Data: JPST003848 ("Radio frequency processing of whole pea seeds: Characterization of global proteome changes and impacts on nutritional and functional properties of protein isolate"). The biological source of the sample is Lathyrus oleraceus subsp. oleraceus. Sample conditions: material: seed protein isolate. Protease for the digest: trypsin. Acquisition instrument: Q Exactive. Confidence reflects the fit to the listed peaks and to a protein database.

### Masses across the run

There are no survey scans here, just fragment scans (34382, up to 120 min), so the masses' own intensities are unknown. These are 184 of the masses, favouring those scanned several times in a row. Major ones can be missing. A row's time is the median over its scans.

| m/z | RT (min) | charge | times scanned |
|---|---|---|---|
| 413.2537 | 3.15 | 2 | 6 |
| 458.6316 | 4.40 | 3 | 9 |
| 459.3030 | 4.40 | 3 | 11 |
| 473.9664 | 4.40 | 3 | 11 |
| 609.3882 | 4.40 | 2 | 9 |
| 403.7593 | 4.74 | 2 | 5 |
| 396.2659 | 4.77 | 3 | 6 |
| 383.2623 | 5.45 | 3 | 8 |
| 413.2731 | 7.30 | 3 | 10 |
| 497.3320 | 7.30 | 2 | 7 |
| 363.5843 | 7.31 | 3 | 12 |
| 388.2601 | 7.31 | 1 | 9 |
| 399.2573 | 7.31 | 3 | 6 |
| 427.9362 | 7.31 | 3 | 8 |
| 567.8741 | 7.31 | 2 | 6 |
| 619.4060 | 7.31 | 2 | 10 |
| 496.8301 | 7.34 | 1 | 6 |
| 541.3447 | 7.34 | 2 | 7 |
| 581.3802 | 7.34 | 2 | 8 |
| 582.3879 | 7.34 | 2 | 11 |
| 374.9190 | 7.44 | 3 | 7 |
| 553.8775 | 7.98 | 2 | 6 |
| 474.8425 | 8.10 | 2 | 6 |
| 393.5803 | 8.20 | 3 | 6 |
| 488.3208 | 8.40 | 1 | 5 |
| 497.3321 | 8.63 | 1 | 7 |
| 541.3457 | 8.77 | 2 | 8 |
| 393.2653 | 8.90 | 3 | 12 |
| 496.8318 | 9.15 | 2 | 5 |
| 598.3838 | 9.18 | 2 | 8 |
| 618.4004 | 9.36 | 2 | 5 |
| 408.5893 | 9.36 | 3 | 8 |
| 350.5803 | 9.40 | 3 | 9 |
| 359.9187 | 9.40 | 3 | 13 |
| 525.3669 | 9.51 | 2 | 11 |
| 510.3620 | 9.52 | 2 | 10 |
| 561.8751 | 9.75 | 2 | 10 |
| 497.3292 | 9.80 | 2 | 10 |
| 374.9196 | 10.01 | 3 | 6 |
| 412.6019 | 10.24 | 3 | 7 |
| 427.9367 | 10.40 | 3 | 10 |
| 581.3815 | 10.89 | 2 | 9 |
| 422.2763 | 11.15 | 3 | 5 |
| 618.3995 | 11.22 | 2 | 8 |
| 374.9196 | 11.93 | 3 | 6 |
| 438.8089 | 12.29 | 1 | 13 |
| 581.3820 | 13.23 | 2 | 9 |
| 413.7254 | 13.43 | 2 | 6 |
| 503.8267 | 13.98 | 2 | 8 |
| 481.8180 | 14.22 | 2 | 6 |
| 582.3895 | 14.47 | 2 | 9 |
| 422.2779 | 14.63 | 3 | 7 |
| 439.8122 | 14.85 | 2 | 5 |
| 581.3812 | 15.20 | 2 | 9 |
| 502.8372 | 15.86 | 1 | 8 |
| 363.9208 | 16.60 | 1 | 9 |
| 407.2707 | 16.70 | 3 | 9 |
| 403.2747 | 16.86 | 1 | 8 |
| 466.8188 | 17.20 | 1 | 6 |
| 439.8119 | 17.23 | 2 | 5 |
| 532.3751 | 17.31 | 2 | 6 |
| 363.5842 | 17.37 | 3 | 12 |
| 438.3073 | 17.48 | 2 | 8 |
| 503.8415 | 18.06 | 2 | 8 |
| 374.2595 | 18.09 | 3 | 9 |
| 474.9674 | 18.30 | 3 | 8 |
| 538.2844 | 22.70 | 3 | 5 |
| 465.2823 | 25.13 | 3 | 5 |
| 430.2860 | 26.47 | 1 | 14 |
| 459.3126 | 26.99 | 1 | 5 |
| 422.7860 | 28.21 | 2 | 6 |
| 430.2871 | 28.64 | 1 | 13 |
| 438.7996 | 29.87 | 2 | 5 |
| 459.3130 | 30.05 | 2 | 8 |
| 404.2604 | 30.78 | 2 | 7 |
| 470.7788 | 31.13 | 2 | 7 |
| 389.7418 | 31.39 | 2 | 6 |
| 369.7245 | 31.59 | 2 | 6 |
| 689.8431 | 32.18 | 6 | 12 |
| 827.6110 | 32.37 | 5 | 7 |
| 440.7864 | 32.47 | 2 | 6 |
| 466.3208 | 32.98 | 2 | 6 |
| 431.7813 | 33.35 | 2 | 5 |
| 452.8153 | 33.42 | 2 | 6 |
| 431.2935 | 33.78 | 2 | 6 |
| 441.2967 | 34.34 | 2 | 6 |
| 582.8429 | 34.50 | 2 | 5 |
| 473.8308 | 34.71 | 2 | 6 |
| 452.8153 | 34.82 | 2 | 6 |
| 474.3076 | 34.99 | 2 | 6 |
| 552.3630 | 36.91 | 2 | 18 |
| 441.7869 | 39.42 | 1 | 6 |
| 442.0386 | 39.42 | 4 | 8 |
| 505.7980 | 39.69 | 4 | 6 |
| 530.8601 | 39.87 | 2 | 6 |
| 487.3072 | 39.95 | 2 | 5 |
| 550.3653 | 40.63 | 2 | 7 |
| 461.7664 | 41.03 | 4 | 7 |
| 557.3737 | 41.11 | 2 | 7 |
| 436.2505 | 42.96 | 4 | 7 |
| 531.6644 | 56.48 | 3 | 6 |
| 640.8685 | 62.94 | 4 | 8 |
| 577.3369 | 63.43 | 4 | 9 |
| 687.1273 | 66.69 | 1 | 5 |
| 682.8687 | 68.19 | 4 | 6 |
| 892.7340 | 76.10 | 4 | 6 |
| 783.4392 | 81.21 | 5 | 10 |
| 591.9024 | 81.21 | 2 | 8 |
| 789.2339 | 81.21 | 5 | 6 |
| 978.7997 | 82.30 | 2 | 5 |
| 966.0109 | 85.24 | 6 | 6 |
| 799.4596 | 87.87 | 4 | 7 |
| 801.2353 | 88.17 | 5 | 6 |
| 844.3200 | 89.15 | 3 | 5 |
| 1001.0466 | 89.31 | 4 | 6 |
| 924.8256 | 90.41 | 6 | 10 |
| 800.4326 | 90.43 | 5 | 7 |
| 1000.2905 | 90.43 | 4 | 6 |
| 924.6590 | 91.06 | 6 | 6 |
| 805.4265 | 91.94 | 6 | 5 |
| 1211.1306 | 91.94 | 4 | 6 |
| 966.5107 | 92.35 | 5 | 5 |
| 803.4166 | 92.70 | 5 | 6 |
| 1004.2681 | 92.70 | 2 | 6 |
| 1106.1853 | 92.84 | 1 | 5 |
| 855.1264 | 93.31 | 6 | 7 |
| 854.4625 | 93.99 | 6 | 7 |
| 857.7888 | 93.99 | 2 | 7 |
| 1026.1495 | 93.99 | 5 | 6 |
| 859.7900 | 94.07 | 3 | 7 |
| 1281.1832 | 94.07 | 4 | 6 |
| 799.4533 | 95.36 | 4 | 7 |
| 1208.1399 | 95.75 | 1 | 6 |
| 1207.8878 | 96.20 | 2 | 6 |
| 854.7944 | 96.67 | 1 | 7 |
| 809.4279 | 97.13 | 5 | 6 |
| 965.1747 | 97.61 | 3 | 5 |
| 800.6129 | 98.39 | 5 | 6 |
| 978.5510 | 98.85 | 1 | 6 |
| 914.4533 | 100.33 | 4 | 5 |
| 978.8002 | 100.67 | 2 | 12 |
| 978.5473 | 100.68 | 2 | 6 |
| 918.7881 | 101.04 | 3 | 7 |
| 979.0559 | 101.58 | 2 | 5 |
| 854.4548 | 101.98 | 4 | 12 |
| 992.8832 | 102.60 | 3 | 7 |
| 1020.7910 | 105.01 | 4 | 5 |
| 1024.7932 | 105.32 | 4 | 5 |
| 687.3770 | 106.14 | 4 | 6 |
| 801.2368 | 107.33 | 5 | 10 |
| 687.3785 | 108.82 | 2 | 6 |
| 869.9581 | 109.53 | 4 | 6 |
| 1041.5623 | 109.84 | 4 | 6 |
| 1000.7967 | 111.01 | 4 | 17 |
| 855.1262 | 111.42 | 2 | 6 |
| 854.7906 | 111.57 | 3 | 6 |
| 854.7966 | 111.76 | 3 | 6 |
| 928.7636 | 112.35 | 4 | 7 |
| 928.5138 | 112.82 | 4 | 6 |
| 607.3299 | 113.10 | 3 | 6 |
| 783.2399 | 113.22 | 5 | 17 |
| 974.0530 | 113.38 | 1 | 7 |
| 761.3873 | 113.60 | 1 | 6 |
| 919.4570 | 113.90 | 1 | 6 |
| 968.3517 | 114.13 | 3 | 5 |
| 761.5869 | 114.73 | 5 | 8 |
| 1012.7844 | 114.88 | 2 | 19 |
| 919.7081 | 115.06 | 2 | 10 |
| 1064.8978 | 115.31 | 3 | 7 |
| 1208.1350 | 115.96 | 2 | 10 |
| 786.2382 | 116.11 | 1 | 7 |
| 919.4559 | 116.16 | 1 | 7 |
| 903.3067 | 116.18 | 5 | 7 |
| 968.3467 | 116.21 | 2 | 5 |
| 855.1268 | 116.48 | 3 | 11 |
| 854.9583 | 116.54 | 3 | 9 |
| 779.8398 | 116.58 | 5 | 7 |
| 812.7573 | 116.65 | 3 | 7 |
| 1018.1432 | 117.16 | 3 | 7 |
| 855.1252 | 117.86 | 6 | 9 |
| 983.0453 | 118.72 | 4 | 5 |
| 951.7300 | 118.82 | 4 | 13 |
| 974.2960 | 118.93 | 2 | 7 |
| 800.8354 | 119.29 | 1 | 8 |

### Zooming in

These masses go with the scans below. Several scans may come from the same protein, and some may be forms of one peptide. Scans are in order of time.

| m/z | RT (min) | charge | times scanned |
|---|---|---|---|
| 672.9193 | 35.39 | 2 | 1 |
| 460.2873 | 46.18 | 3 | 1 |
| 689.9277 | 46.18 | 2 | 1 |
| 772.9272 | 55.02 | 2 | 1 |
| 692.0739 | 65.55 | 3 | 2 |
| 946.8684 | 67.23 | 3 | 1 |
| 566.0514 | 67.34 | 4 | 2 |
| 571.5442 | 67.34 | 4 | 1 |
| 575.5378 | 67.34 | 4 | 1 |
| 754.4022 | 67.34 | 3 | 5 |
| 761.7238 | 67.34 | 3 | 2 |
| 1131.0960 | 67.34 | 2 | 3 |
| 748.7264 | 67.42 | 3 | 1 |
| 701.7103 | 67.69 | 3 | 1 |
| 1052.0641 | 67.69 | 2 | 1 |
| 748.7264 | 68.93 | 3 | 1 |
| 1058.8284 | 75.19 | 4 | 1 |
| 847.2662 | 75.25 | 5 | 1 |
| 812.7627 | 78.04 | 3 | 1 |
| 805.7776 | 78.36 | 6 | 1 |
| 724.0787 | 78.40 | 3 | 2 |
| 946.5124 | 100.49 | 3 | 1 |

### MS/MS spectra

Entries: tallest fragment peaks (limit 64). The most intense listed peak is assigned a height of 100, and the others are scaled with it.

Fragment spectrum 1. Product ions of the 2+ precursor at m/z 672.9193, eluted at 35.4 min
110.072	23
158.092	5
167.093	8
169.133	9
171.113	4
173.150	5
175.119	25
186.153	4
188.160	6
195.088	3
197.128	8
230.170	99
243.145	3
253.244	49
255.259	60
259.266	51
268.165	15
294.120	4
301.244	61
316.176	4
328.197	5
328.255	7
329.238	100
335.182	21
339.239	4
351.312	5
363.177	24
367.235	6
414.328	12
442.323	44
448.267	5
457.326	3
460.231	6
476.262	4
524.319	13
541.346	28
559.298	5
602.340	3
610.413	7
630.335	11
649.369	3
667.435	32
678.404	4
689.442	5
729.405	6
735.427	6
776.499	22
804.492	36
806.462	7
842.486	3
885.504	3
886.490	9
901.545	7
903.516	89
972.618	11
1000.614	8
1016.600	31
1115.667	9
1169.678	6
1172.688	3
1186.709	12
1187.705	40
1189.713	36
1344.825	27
Peptide call: (tmt)-VIPAGHPVAVR, probability 99%
From: Cupin type-1 domain-containing protein (KIW84_050650, A0A9D5AEW2)
Fragment matches:
b1: 329.238
cleaved tag: 230.170
y9: 903.516
a1: 301.244
b2: 442.323
b6: 804.492
b5: 667.435
y10: 1016.600
y5: 541.346
precursor: 1344.825
y1: 175.119
int. PAGH: 363.177
imm H: 110.072
a6: 776.499
int. PVA: 268.165
y5-NH3: 524.319
a2: 414.328
a8: 972.618
int. PV-CO: 169.133
y9-NH3: 886.490
int. PV: 197.128
b8: 1000.614
int. GH-CO: 167.093
b7: 901.545
b4: 610.413
y8: 806.462
int. PVAV: 367.235
int. PAGHP: 460.231
y7: 735.427
int. PAGHPV: 559.298
y3-NH3: 328.197
y1-NH3: 158.092
y6: 678.404
int. VA: 171.113
int. GH: 195.088

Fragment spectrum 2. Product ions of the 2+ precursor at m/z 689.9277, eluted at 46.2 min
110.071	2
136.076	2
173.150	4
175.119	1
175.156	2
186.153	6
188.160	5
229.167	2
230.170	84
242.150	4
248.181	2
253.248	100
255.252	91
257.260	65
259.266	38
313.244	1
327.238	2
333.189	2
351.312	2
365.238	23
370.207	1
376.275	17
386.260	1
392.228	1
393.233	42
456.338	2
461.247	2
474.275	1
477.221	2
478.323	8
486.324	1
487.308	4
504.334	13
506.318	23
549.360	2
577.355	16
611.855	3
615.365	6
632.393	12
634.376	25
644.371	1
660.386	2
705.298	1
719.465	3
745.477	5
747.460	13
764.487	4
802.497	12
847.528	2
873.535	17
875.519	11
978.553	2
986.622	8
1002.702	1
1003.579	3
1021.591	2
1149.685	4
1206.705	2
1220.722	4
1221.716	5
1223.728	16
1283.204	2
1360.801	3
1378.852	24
Peptide call: (tmt)-YIAGLQQK(tmt), probability 99%
From: Proteasome subunit alpha type (KIW84_043071, A0A9D5AU69)
Fragment matches:
cleaved tag: 230.170
b1: 393.233
b4: 634.376
precursor: 1378.852
a1: 365.238
b2: 506.318
y1: 376.275
y6: 873.535
b3: 577.355
y2: 504.334
b5: 747.460
y5: 802.497
y3: 632.393
b6: 875.519
a2: 478.323
y7: 986.622
y3-NH3: 615.365
y4: 745.477
y2-NH3: 487.308
int. IAG: 242.150
b7: 1003.579
a5: 719.465
imm Y: 136.076
a3: 549.360
a6: 847.528
int. LQQ: 370.207
y2-H2O: 486.324

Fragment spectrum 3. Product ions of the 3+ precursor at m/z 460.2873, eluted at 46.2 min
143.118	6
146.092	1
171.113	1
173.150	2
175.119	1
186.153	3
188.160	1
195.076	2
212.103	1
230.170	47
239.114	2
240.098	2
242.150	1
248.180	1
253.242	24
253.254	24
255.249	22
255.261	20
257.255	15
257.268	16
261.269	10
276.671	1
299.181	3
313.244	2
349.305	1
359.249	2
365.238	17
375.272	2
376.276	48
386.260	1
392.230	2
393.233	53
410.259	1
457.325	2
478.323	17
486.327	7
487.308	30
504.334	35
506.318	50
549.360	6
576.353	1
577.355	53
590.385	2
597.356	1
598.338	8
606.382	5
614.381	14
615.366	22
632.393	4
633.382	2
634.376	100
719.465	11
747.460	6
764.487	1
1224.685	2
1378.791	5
The same neutral mass as scan 2, in a different charge state and at about the same time. Shared peaks include that scan's b1, b2, b3, b4, b5, y1, y2 and y3.
Peptide call: (tmt)-YIAGLQQK(tmt), probability 99%
From: Proteasome subunit alpha type (KIW84_043071, A0A9D5AU69)
Fragment matches:
b4: 634.376
b1: 393.233
b3: 577.355
b2: 506.318
y1: 376.276
cleaved tag: 230.170
y2: 504.334
y2-NH3: 487.308
y3-NH3: 615.366
a1: 365.238
a2: 478.323
y3-H2O: 614.381
a5: 719.465
y2-H2O: 486.327
b5: 747.460
int. GL-CO: 143.118
a3: 549.360
a4: 606.382
y3: 632.393
y1-NH3: 359.249
int. GL: 171.113
int. LQ: 242.150

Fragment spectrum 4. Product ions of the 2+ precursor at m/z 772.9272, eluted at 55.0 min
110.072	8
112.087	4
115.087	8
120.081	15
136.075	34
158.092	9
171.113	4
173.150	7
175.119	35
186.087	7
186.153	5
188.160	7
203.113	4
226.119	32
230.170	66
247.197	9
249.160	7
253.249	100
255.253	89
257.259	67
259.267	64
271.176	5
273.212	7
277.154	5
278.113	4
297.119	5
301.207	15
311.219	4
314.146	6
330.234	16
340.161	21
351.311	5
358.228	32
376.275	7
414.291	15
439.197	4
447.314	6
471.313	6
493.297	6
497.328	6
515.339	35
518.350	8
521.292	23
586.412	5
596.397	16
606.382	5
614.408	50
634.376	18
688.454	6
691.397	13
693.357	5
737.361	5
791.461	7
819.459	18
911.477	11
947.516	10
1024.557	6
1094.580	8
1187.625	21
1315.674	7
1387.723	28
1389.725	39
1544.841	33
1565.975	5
Peptide call: (tmt)-QYLGQQFYLR, probability 99%
From: L-ascorbate oxidase (KIW84_057336, A0A9D4X0S1)
Fragment matches:
cleaved tag: 230.170
y1: 175.119
imm Y: 136.075
precursor: 1544.841
b1: 358.228
b2: 521.292
y9: 1187.625
b3: 634.376
b5: 819.459
a1: 330.234
imm F: 120.081
b4: 691.397
y7: 911.477
b6: 947.516
y1-NH3: 158.092
b7: 1094.580
a5: 791.461
y8: 1024.557
a2: 493.297
int. GQQ: 314.146
y2-NH3: 271.176
a3: 606.382
int. QFY: 439.197
imm R-NH3: 112.087

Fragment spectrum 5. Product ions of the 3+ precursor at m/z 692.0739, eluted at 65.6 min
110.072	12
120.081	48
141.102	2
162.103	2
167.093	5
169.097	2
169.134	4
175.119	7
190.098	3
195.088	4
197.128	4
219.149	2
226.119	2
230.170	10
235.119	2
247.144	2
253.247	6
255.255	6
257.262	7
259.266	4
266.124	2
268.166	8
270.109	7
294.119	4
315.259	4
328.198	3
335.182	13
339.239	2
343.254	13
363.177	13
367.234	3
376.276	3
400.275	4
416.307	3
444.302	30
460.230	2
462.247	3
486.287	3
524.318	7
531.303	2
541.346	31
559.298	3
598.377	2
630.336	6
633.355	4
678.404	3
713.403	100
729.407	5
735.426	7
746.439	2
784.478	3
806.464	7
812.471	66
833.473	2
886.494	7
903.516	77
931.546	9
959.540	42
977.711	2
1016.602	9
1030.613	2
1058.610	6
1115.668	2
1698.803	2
Against scan 1, this peptide measures about 729.38 Da heavier. The peaks in common include that scan's y1, y6, y7, y8, y9 and y10. Shifted by that mass: that scan's b1 to 1058.610 (b8 here).
Peptide call: (tmt)-LTPGDVFVIPAGHPVAVR, probability 99%
From: Cupin type-1 domain-containing protein (KIW84_050650, A0A9D5AEW2)
Fragment matches:
b5: 713.403
y9: 903.516
b6: 812.471
imm F: 120.081
b7: 959.540
b2: 444.302
b1: 343.254
int. PAGH: 363.177
imm H: 110.072
cleaved tag: 230.170
a7: 931.546
y10: 1016.602
int. PVA: 268.166
y1: 175.119
int. PGD: 270.109
y5-NH3: 524.318
y7: 735.426
y8: 806.464
y9-NH3: 886.494
b8: 1058.610
int. GH-CO: 167.093
a1: 315.259
int. PV: 197.128
int. GH: 195.088
int. PV-CO: 169.134
int. PAGHPV: 559.298
a2: 416.307
y3-NH3: 328.198
int. PVAV: 367.234
a6: 784.478
y6: 678.404
int. PAGHP: 460.230
int. VF-CO: 219.149
int. PA-CO: 141.102
y11: 1115.668
int. PAG: 226.119
int. HP: 235.119
a8: 1030.613
int. VF: 247.144
int. AGH: 266.124
b4: 598.377
int. PA: 169.097

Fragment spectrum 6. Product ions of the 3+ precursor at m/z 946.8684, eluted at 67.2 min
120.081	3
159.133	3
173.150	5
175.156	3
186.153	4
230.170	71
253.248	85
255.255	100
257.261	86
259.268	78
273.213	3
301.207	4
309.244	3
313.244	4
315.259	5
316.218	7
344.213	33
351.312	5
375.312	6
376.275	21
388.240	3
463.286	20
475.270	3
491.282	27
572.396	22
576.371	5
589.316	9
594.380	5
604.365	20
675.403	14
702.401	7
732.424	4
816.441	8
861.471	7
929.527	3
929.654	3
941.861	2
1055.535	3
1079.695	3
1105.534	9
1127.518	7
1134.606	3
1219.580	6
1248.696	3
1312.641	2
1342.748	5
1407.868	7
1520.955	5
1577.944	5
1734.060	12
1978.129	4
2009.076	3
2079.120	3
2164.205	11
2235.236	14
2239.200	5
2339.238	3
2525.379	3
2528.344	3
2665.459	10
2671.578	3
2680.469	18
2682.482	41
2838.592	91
Peptide call: not identified

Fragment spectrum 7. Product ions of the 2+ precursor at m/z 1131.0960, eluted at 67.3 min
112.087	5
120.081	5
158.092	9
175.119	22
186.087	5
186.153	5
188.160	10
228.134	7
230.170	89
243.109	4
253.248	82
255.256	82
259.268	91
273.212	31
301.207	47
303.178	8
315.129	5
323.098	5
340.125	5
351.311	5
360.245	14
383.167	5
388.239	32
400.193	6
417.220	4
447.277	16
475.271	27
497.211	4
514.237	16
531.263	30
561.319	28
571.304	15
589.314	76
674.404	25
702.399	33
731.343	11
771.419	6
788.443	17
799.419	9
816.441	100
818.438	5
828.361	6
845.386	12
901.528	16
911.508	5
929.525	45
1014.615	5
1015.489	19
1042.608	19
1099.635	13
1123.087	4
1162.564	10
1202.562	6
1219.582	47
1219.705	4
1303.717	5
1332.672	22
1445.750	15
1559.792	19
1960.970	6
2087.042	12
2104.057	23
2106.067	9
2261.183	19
Peptide call: (tmt)-ASSNLNLLGFGINAENNQR, probability 99%
From: Cupin type-1 domain-containing protein (KIW84_050650, A0A9D5AEW2)
Fragment matches:
b6: 816.441
cleaved tag: 230.170
b4: 589.314
y11: 1219.582
b1: 301.207
b7: 929.525
b5: 702.399
b2: 388.239
a1: 273.212
y4: 531.263
a4: 561.319
b3: 475.271
a5: 674.404
y12: 1332.672
y1: 175.119
y9: 1015.489
precursor: 2261.183
b8: 1042.608
y14: 1559.792
a6: 788.443
y4-NH3: 514.237
a3: 447.277
a7: 901.528
b4-H2O: 571.304
y13: 1445.750
a2: 360.245
b9: 1099.635
y7: 845.386
y6: 731.343
y10: 1162.564
b6-NH3: 799.419
y1-NH3: 158.092
y2: 303.178
int. NL: 228.134
y11-NH3: 1202.562
y18: 1960.970
y3-NH3: 400.193
y7-NH3: 828.361
a8: 1014.615
int. NAE: 315.129
b11: 1303.717
imm R-NH3: 112.087
b7-H2O: 911.508
imm F: 120.081
int. NA: 186.087
int. NQ: 243.109
y3: 417.220

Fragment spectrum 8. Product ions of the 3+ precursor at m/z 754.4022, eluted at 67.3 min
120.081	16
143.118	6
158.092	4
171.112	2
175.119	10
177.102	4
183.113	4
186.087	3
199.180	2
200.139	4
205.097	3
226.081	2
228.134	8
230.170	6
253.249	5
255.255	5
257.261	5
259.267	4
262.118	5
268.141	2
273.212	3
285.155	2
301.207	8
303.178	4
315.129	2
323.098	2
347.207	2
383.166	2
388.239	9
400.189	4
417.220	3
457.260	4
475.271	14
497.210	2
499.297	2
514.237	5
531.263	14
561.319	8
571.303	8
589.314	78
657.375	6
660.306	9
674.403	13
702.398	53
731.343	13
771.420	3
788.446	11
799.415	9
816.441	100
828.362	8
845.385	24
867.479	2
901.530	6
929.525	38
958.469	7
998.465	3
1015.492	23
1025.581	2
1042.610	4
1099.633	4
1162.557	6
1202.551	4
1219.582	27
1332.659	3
Same neutral mass as scan 7, at another charge and at about the same time. Recurring here: scan 7's y3, y4, y6, y7, y9, y10, y11 and y12.
Peptide call: (tmt)-ASSNLNLLGFGINAENNQR, probability 99%
From: Cupin type-1 domain-containing protein (KIW84_050650, A0A9D5AEW2)
Fragment matches:
b6: 816.441
b4: 589.314
b5: 702.398
b7: 929.525
y11: 1219.582
y7: 845.385
y9: 1015.492
imm F: 120.081
y4: 531.263
b3: 475.271
a5: 674.403
y6: 731.343
a6: 788.446
y1: 175.119
b2: 388.239
y5: 660.306
b6-NH3: 799.415
b4-H2O: 571.303
a4: 561.319
int. NL: 228.134
b1: 301.207
y7-NH3: 828.362
y8: 958.469
y10: 1162.557
a7: 901.530
int. LG-CO: 143.118
cleaved tag: 230.170
y4-NH3: 514.237
int. GFG: 262.118
y11-NH3: 1202.551
int. GF-CO: 177.102
b8: 1042.610
y1-NH3: 158.092
b3-H2O: 457.260
b9: 1099.633
int. NL-CO: 200.139
y2: 303.178
y3: 417.220
int. GF: 205.097
int. NA: 186.087
y12: 1332.659
y9-NH3: 998.465
a1: 273.212
int. GIN: 285.155
int. LG: 171.112
b8-NH3: 1025.581
int. NAE: 315.129

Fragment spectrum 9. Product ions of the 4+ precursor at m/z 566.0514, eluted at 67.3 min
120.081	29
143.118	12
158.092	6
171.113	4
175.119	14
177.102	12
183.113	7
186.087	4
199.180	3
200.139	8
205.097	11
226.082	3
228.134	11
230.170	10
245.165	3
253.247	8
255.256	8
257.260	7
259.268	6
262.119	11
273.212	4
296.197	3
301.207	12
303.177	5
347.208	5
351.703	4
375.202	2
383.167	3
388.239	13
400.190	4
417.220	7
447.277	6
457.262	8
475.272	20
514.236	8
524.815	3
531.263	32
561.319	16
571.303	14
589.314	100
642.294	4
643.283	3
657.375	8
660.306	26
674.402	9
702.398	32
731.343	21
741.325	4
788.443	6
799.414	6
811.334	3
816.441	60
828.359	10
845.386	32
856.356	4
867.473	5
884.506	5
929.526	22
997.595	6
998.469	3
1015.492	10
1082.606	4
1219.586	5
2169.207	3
Same neutral mass as scan 7, in a different charge state and at about the same time. Recurring here: scan 7's y1, y2, y3, y4, y6, y7, y9 and y11.
Peptide call: (tmt)-ASSNLNLLGFGINAENNQR, probability 99%
From: Cupin type-1 domain-containing protein (KIW84_050650, A0A9D5AEW2)
Fragment matches:
b4: 589.314
b6: 816.441
b5: 702.398
y7: 845.386
y4: 531.263
imm F: 120.081
y5: 660.306
b7: 929.526
y6: 731.343
b3: 475.272
a4: 561.319
b4-H2O: 571.303
y1: 175.119
b2: 388.239
int. GF-CO: 177.102
int. LG-CO: 143.118
b1: 301.207
int. GF: 205.097
int. GFG: 262.119
int. NL: 228.134
y9: 1015.492
y7-NH3: 828.359
cleaved tag: 230.170
a5: 674.402
int. NL-CO: 200.139
b3-H2O: 457.262
y4-NH3: 514.236
y3: 417.220
y1-NH3: 158.092
a6: 788.443
b6-NH3: 799.414
a3: 447.277
y11: 1219.586
y2: 303.177
b9-NH3: 1082.606
int. LG: 171.113
int. NA: 186.087
y3-NH3: 400.190
a1: 273.212
y5-H2O: 642.294
y5-NH3: 643.283
y9-NH3: 998.469
int. LGFG: 375.202

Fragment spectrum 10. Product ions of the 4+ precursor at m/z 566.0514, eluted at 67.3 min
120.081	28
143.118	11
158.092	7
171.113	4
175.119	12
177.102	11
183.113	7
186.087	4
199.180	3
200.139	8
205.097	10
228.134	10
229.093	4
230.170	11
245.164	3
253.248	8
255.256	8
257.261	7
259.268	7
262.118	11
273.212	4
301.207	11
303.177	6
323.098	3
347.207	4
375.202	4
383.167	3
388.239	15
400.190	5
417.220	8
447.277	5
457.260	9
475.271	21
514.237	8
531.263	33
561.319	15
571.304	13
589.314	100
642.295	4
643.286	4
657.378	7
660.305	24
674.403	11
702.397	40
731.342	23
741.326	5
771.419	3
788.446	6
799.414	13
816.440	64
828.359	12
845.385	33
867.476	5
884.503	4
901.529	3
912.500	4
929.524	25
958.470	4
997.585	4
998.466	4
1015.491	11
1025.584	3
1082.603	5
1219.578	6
The same precursor as scan 9 and at about the same time. Shared peaks include scan 9's y2, y3, y4, y5, y6, y7, y9 and y11.
Peptide call: (tmt)-ASSNLNLLGFGINAENNQR, probability 99%
From: Cupin type-1 domain-containing protein (KIW84_050650, A0A9D5AEW2)
Fragment matches:
b4: 589.314
b6: 816.440
b5: 702.397
y4: 531.263
y7: 845.385
imm F: 120.081
b7: 929.524
y5: 660.305
y6: 731.342
b3: 475.271
a4: 561.319
b2: 388.239
b4-H2O: 571.304
b6-NH3: 799.414
y1: 175.119
y7-NH3: 828.359
int. GF-CO: 177.102
y9: 1015.491
a5: 674.403
b1: 301.207
cleaved tag: 230.170
int. GFG: 262.118
int. LG-CO: 143.118
int. GF: 205.097
int. NL: 228.134
b3-H2O: 457.260
y4-NH3: 514.237
int. NL-CO: 200.139
y3: 417.220
y1-NH3: 158.092
y11: 1219.578
y2: 303.177
a6: 788.446
b9-NH3: 1082.603
a3: 447.277
y3-NH3: 400.190
y5-H2O: 642.295
b7-NH3: 912.500
a1: 273.212
y9-NH3: 998.466
int. LG: 171.113
int. NA: 186.087
y8: 958.470
int. LGFG: 375.202
int. NN: 229.093
a7: 901.529
b8-NH3: 1025.584

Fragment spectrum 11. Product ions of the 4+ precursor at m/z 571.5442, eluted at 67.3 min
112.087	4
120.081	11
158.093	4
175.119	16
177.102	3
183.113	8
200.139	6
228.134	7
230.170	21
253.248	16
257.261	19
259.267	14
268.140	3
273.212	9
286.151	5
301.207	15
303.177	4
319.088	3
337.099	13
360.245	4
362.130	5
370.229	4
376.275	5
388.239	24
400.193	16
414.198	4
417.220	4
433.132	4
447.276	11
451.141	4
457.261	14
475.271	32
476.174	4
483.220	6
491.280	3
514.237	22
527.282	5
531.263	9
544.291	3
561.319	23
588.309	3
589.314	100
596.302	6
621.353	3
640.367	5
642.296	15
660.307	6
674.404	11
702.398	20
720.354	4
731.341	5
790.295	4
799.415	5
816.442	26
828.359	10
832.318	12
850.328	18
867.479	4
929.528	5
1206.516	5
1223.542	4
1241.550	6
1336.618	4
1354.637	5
Peptide call: not identified

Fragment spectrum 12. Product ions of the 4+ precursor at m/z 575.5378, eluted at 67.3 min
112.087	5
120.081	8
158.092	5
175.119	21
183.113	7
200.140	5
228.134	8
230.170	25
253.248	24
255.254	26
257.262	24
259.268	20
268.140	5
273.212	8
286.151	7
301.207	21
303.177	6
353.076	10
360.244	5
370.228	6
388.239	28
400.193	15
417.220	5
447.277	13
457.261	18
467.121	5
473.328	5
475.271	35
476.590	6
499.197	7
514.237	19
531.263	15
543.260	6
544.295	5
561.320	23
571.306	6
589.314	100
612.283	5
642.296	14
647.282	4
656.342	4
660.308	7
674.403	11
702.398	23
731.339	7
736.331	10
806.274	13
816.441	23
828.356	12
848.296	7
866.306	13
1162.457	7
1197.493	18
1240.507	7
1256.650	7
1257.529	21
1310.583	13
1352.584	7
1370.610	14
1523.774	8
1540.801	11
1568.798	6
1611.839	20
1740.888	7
Peptide call: unidentified

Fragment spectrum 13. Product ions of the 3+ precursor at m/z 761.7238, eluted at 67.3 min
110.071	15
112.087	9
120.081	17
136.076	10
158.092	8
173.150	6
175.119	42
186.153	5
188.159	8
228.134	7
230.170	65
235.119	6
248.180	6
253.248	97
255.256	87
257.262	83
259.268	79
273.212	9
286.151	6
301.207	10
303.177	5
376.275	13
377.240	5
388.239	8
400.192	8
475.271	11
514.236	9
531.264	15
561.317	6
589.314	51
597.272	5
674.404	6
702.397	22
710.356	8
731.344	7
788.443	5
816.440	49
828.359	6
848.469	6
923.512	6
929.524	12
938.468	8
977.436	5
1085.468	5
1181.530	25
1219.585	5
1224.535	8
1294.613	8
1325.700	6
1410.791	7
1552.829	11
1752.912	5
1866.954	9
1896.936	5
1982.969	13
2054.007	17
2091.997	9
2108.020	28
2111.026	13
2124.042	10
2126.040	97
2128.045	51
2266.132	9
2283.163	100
Peptide call: no confident match

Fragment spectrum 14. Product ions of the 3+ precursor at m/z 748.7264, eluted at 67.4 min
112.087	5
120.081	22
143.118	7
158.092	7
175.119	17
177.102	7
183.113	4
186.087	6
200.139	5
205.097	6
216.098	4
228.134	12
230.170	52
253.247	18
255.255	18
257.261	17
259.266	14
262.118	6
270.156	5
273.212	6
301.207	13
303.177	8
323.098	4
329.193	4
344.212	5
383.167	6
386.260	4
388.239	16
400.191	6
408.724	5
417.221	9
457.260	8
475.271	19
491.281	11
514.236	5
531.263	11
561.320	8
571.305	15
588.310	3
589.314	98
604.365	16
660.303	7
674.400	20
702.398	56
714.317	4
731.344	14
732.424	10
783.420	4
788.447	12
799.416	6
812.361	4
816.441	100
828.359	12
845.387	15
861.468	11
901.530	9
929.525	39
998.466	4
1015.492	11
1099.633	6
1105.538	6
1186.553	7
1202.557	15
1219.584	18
Peptide call: no reliable match

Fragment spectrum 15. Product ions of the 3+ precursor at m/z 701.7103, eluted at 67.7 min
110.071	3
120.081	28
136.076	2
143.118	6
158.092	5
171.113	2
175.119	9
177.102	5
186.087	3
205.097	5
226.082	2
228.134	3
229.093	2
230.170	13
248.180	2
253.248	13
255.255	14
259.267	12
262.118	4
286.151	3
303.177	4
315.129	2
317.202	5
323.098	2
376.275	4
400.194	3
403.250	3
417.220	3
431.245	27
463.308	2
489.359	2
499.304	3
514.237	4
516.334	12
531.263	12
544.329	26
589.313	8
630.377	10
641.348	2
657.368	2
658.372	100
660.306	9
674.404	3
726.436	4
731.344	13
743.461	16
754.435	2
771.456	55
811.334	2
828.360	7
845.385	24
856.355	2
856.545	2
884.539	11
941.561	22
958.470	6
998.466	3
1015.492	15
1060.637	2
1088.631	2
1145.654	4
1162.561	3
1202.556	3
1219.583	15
Compared with scan 9, this peptide measures about 158.07 Da lighter. The peaks in common include scan 9's y2, y3, y4, y5, y6, y7, y9 and y11. Shifted by that mass: that scan's b3 to 317.202 (b1 here), b4 to 431.245 (b2 here), b5 to 544.329 (b3 here), b6 to 658.372 (b4 here), b7 to 771.456 (b5 here).
Peptide call: (tmt)-SNLNLLGFGINAENNQR, probability 99%
From: Cupin type-1 domain-containing protein (KIW84_050650, A0A9D5AEW2)
Fragment matches:
b4: 658.372
b5: 771.456
imm F: 120.081
b2: 431.245
b3: 544.329
y7: 845.385
b7: 941.561
a5: 743.461
y11: 1219.583
y9: 1015.492
cleaved tag: 230.170
y6: 731.344
a3: 516.334
y4: 531.263
b6: 884.539
a4: 630.377
y1: 175.119
y5: 660.306
y7-NH3: 828.360
int. LG-CO: 143.118
y8: 958.470
b1: 317.202
int. GF: 205.097
int. GF-CO: 177.102
y1-NH3: 158.092
int. GFG: 262.118
y4-NH3: 514.237
b9: 1145.654
y2: 303.177
y2-NH3: 286.151
y11-NH3: 1202.556
y3-NH3: 400.194
int. NL: 228.134
int. NA: 186.087
y10: 1162.561
a2: 403.250
y9-NH3: 998.466
y3: 417.220
int. LG: 171.113
b8: 1088.631
a6: 856.545
int. NAE: 315.129
b4-NH3: 641.348
a8: 1060.637
b5-NH3: 754.435
int. NN: 229.093

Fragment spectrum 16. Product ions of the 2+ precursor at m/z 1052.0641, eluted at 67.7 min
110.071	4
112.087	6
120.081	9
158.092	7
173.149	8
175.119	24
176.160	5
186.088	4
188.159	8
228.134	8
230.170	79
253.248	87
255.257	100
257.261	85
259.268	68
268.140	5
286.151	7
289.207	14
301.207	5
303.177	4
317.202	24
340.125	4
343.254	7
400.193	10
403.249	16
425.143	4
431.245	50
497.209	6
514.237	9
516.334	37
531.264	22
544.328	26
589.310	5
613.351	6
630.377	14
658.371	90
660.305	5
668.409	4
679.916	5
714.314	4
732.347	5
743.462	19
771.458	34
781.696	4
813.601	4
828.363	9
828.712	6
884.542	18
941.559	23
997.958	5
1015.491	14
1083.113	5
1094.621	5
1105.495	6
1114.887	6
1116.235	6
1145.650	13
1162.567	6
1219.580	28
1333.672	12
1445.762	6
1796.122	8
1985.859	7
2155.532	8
Same neutral mass as scan 15, in a different charge state and at about the same time. Shared peaks include that scan's b9, y1, y2, y4, y5, y9, y10 and y11.
Peptide call: (tmt)-SNLNLLGFGINAENNQR, probability 99%
From: Cupin type-1 domain-containing protein (KIW84_050650, A0A9D5AEW2)
Fragment matches:
b4: 658.371
cleaved tag: 230.170
b2: 431.245
a3: 516.334
b5: 771.458
y11: 1219.580
b3: 544.328
y1: 175.119
b1: 317.202
b7: 941.559
y4: 531.264
a5: 743.462
b6: 884.542
a2: 403.249
a1: 289.207
a4: 630.377
y9: 1015.491
b9: 1145.650
y3-NH3: 400.193
y7-NH3: 828.363
y4-NH3: 514.237
imm F: 120.081
int. NL: 228.134
y2-NH3: 286.151
y1-NH3: 158.092
y10: 1162.567
imm R-NH3: 112.087
y5: 660.305
y6-NH3: 714.314
int. NA: 186.088
y2: 303.177

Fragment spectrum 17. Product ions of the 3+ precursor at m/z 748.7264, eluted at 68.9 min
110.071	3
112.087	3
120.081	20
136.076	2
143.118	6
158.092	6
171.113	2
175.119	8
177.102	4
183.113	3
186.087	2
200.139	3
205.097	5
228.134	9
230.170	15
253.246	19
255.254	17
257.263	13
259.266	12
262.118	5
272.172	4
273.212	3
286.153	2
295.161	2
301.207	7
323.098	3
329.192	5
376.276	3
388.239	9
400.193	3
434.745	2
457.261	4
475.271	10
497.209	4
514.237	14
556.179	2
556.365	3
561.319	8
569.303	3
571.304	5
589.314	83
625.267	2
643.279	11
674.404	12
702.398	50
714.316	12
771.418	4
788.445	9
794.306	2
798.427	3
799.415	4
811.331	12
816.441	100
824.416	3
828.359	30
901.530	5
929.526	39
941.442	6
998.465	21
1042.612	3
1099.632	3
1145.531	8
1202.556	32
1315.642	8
Peptide call: (tmt)-ASSNLNLLGFGINAENN(-nh3)QR, probability 30%; alternatively (tmt)-ASSNLNLLGFGINAEN(-nh3)NQR, probability 25%; alternatively (tmt)-ASSNLNLLGFGINAENNQ(-nh3)R, probability 20%
The fragments leave the site open.
From: Cupin type-1 domain-containing protein (KIW84_050650, A0A9D5AEW2), if the peptide is right
Fragment matches, assuming the first:
b6: 816.441
b4: 589.314
b5: 702.398
b7: 929.526
y11: 1202.556
y7: 828.359
y9: 998.465
imm F: 120.081
cleaved tag: 230.170
y4: 514.237
y6: 714.316
a5: 674.404
y7-NH3: 811.331
y5: 643.279
b3: 475.271
b2: 388.239
int. NL: 228.134
a6: 788.445
y1: 175.119
y10: 1145.531
a4: 561.319
y12: 1315.642
b1: 301.207
y1-NH3: 158.092
y8: 941.442
int. LG-CO: 143.118
a7: 901.530
b4-H2O: 571.304
int. GF: 205.097
int. GFG: 262.118
int. GF-CO: 177.102
b3-H2O: 457.261
y4-NH3: 497.209
b6-NH3: 799.415
a1: 273.212
int. NL-CO: 200.139
b6-H2O: 798.427
y3: 400.193
imm R-NH3: 112.087
b9: 1099.632
b8: 1042.612
y2-NH3: 286.153
int. LG: 171.113
int. NA: 186.087
y5-H2O: 625.267

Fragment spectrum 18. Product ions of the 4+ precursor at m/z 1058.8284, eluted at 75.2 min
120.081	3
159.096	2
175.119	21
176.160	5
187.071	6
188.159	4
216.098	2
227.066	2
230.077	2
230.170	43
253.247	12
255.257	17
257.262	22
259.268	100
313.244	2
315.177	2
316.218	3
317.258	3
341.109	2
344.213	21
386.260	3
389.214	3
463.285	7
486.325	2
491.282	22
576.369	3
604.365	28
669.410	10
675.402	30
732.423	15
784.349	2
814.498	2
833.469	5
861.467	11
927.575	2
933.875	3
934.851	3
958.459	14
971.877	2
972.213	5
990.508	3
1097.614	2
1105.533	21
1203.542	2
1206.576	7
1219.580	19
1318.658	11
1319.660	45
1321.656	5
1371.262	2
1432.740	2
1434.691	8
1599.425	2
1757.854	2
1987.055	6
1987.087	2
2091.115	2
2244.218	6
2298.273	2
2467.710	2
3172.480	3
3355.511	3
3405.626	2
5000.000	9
Peptide call: (tmt)-NFLAGEEDNVISQIQK(tmt)PVK(tmt)DLTFPGSAQEVDR, probability 99%
From: Cupin type-1 domain-containing protein (KIW84_050650, A0A9D5AEW2)
Fragment matches:
y12: 1319.660
cleaved tag: 230.170
b4: 675.402
b3: 604.365
b2: 491.282
b1: 344.213
b8: 1105.533
y1: 175.119
b9: 1219.580
b5: 732.423
y9: 958.459
b6: 861.467
b10: 1318.658
int. PVK(tmt)D: 669.410
y13: 1434.691
a2: 463.285
y11: 1206.576
int. GE: 187.071
a6: 833.469
y22+++: 972.213
y3: 389.214
a1: 316.218
b7: 990.508
a3: 576.369
imm F: 120.081
int. SQ: 216.098
int. QK(tmt): 486.325
int. DN: 230.077
b20+++: 971.877

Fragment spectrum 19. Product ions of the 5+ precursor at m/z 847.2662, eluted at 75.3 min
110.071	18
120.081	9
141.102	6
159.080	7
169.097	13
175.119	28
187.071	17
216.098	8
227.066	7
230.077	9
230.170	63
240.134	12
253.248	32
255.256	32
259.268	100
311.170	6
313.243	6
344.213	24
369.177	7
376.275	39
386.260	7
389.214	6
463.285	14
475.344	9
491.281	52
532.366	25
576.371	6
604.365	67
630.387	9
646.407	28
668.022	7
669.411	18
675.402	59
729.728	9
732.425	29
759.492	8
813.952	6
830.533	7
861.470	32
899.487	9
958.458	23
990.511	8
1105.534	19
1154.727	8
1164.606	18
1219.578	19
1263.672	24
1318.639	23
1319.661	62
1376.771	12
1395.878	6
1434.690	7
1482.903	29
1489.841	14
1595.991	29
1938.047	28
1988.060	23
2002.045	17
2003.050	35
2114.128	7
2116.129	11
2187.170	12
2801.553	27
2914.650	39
Same neutral mass as scan 18, at another charge and at about the same time. Shared peaks include that scan's b8, b9, b10, y1, y3, y9, y12 and y13.
Peptide call: (tmt)-NFLAGEEDNVISQIQK(tmt)PVK(tmt)DLTFPGSAQEVDR, probability 99%
From: Cupin type-1 domain-containing protein (KIW84_050650, A0A9D5AEW2)
Fragment matches:
b3: 604.365
cleaved tag: 230.170
y12: 1319.661
b4: 675.402
b2: 491.281
y22: 2914.650
b6: 861.470
b5: 732.425
y1: 175.119
y21: 2801.553
b1: 344.213
y9: 958.458
y16: 1988.060
b10: 1318.639
b8: 1105.534
b9: 1219.578
int. PVK(tmt)D: 669.411
int. GE: 187.071
a2: 463.285
int. DN: 230.077
imm F: 120.081
b7: 990.511
int. SQ: 216.098
y13: 1434.690
y3: 389.214
a3: 576.371
Likely co-fragmented peptide: (tmt)-GVMLGPDQHVILHM(ox)LDIAPAAEALNGVK(tmt) (4+), giving y1 376.275, b2 386.260, y2 475.344, y3 532.366, b4 630.387, y4 646.407, y5 759.492, y6 830.533, b7 899.487, b9 1164.606, b10 1263.672, b12 1489.841, b16 2002.045

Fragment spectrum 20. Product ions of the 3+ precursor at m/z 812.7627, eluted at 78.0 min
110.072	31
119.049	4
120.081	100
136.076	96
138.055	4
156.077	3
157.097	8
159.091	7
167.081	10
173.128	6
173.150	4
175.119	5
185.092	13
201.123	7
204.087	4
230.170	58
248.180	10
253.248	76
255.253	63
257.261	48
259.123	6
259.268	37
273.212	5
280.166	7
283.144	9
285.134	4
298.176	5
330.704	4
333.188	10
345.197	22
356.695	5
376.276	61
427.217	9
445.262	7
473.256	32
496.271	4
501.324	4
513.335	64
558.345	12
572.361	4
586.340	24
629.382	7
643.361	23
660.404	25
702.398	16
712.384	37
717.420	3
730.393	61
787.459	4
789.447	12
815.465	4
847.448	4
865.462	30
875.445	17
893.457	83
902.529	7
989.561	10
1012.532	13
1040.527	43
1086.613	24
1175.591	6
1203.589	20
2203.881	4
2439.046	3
Peptide call: (tmt)-DQIGSYFYFPSLEFHK(tmt), probability 99%
From: L-ascorbate oxidase (KIW84_057336, A0A9D4X0S1)
Fragment matches:
imm F: 120.081
imm Y: 136.076
b6: 893.457
y2: 513.335
b5: 730.393
y1: 376.276
cleaved tag: 230.170
b7: 1040.527
b5-H2O: 712.384
b2: 473.256
imm H: 110.072
a6: 865.462
y3: 660.404
b3: 586.340
y7: 1086.613
b4: 643.361
b1: 345.197
b8: 1203.589
b6-H2O: 875.445
a5: 702.398
a7: 1012.532
int. PS: 185.092
y4: 789.447
a3: 558.345
y6: 989.561
int. PS-H2O: 167.081
int. PSLE: 427.217
int. PS-CO: 157.097
a2: 445.262
int. PSL-H2O: 280.166
int. SL: 201.123
y5: 902.529
a8: 1175.591
int. SL-CO: 173.128
int. PSL: 298.176
y3++: 330.704
int. FH: 285.134

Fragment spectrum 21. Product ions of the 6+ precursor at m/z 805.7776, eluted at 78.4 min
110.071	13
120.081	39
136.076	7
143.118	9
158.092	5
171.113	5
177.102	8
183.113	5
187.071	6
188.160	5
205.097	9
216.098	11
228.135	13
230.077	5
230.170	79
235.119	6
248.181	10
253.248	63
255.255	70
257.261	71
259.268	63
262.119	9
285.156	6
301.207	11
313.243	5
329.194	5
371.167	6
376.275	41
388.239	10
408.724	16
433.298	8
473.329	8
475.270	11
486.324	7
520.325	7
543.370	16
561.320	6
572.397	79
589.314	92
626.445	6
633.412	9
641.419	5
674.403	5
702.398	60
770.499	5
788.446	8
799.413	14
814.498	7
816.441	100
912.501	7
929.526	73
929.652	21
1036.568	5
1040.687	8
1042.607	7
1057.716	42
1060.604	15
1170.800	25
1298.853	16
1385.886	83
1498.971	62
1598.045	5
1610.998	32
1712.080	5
Compared with scan 8, this peptide measures about 2568.44 Da heavier. Shared peaks include that scan's b1, b2, b3, b4, b5, b6, b7 and b8.
Peptide call: (tmt)-ASSNLNLLGFGINAENNQRNFLAGEEDNVISQIQK(tmt)PVK(tmt), probability 90%
From: Cupin type-1 domain-containing protein (KIW84_050650, A0A9D5AEW2)
Fragment matches:
b6: 816.441
b4: 589.314
y8: 1385.886
y3: 572.397
cleaved tag: 230.170
b7: 929.526
y9: 1498.971
b5: 702.398
y5: 1057.716
y1: 376.275
imm F: 120.081
y6: 1170.800
y4: 929.652
y7: 1298.853
b6-NH3: 799.413
int. NL: 228.135
int. SQ: 216.098
b3: 475.270
b1: 301.207
b2: 388.239
int. NF: 262.119
int. LG-CO: 143.118
int. GF: 205.097
a6: 788.446
int. GF-CO: 177.102
y5-NH3: 1040.687
b8: 1042.607
b7-NH3: 912.501
int. QK(tmt): 486.324
a4: 561.320
int. GE: 187.071
int. GIN: 285.156
y10: 1598.045
a5: 674.403
int. DN: 230.077
y7-NH3++: 641.419
y11: 1712.080
int. LG: 171.113

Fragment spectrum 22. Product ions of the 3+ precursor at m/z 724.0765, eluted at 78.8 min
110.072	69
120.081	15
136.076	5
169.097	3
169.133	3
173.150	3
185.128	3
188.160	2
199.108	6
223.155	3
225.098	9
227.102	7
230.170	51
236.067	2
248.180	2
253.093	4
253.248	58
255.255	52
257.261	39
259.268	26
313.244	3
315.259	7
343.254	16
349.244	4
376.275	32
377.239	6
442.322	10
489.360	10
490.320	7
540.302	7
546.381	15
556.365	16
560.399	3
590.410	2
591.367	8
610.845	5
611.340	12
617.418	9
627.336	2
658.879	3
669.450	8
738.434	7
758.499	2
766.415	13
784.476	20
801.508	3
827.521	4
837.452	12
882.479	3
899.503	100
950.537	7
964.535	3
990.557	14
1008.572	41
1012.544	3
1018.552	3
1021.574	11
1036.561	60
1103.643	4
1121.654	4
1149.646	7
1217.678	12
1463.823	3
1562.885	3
Peptide call: [+229.1629]-IVNLDDHIALAC[+45.9877]AGLK[+229.1629], probability 90%
From: Proteasome subunit alpha type (KIW84_043071, A0A9D5AU69)
Fragment matches:
b6: 899.503
imm H: 110.072
b7: 1036.561
cleaved tag: 230.170
a7: 1008.572
y1: 376.275
b5: 784.476
b1: 343.254
b3: 556.365
y3: 546.381
y5: 766.415
y6: 837.452
y8: 1021.574
b2: 442.322
y2: 489.360
int. DH-CO: 225.098
y4: 617.418
b4: 669.450
a1: 315.259
b8: 1149.646
y7: 950.537
b9++: 610.845
a8: 1121.654
int. DH: 253.093
b10-NH3++: 658.879
b6-NH3: 882.479
b7-H2O: 1018.552
int. IA: 185.128

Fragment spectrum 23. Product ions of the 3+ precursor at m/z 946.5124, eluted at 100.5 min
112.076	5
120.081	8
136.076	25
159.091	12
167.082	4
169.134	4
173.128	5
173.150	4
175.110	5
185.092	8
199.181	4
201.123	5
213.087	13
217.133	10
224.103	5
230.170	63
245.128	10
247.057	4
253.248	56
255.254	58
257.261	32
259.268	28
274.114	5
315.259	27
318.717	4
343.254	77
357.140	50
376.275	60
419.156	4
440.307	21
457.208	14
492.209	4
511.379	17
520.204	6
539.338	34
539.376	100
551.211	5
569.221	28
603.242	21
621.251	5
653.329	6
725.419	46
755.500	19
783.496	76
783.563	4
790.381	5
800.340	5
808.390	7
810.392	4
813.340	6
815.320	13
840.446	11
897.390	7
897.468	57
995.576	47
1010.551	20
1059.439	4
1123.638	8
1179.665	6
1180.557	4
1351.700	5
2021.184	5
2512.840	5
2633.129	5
Peptide call: (tmt)-IPVPFPDPSGDYTVLIGDWYK(tmt), probability 99%
From: a variant or close relative of L-ascorbate oxidase (KIW84_057336, A0A9D4X0S1)
Fragment matches:
b3: 539.376
b1: 343.254
b5: 783.496
cleaved tag: 230.170
y1: 376.275
y5: 897.468
int. DPSG: 357.140
b7: 995.576
y3: 725.419
y2: 539.338
int. PDPSGD: 569.221
a1: 315.259
imm Y: 136.076
b2: 440.307
y6: 1010.551
a5: 755.500
a3: 511.379
int. PFPD: 457.208
int. PD: 213.087
imm W: 159.091
y4: 840.446
int. PF: 245.128
int. PF-CO: 217.133
y7: 1123.638
int. PS: 185.092
imm F: 120.081
int. PSGDY: 520.204
b9: 1179.665
int. PVPFPD: 653.329
int. PSGDYT: 621.251
int. TV: 201.123
b11: 1351.700
int. TV-CO: 173.128
int. PS-H2O: 167.082

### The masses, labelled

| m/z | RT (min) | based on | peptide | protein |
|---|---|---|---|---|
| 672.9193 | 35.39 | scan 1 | (tmt)-VIPAGHPVAVR | Cupin type-1 domain-containing protein (A0A9D5AEW2) |
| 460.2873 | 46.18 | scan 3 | (tmt)-YIAGLQQK(tmt) | Proteasome subunit alpha type (A0A9D5AU69) |
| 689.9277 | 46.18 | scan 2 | (tmt)-YIAGLQQK(tmt) | Proteasome subunit alpha type (A0A9D5AU69) |
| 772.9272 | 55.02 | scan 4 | (tmt)-QYLGQQFYLR | L-ascorbate oxidase (A0A9D4X0S1) |
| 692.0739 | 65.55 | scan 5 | (tmt)-LTPGDVFVIPAGHPVAVR | Cupin type-1 domain-containing protein (A0A9D5AEW2) |
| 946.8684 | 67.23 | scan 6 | unknown | - |
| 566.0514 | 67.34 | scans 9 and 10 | (tmt)-ASSNLNLLGFGINAENNQR | Cupin type-1 domain-containing protein (A0A9D5AEW2) |
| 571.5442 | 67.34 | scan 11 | unknown | - |
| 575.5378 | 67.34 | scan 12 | unknown | - |
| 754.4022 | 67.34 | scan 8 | (tmt)-ASSNLNLLGFGINAENNQR | Cupin type-1 domain-containing protein (A0A9D5AEW2) |
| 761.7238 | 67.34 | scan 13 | unknown | - |
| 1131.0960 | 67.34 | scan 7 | (tmt)-ASSNLNLLGFGINAENNQR | Cupin type-1 domain-containing protein (A0A9D5AEW2) |
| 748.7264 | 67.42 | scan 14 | unknown | - |
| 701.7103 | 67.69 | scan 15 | (tmt)-SNLNLLGFGINAENNQR | Cupin type-1 domain-containing protein (A0A9D5AEW2) |
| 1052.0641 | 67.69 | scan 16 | (tmt)-SNLNLLGFGINAENNQR | Cupin type-1 domain-containing protein (A0A9D5AEW2) |
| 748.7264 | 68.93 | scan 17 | (tmt)-ASSNLNLLGFGINAENN(-nh3)QR (only a guess) | Cupin type-1 domain-containing protein (A0A9D5AEW2), if the peptide is right |
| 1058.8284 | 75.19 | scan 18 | (tmt)-NFLAGEEDNVISQIQK(tmt)PVK(tmt)DLTFPGSAQEVDR | Cupin type-1 domain-containing protein (A0A9D5AEW2) |
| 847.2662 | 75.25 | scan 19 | (tmt)-NFLAGEEDNVISQIQK(tmt)PVK(tmt)DLTFPGSAQEVDR | Cupin type-1 domain-containing protein (A0A9D5AEW2) |
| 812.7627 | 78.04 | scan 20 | (tmt)-DQIGSYFYFPSLEFHK(tmt) | L-ascorbate oxidase (A0A9D4X0S1) |
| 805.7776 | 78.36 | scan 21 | (tmt)-ASSNLNLLGFGINAENNQRNFLAGEEDNVISQIQK(tmt)PVK(tmt) | Cupin type-1 domain-containing protein (A0A9D5AEW2) |
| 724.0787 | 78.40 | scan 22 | [+229.1629]-IVNLDDHIALAC[+45.9877]AGLK[+229.1629] | Proteasome subunit alpha type (A0A9D5AU69) |
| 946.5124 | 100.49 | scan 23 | (tmt)-IPVPFPDPSGDYTVLIGDWYK(tmt) | a variant or close relative of L-ascorbate oxidase (A0A9D4X0S1) |

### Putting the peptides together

- Scans 1, 5, 7, 8, 9, 10, 15, 16, 18, 19 and 21: 6 peptides of Cupin type-1 domain-containing protein (KIW84_050650, A0A9D5AEW2). These scans cover residues 359-427 of its 463 residues. Scan 17 may belong here too.
- Scans 2, 3 and 22: 2 peptides of Proteasome subunit alpha type (KIW84_043071, A0A9D5AU69). These scans cover residues 63-78 and 111-118 of its 249 residues.
- Scans 4, 20 and 23: 3 peptides of L-ascorbate oxidase (KIW84_057336, A0A9D4X0S1) or of its close relatives.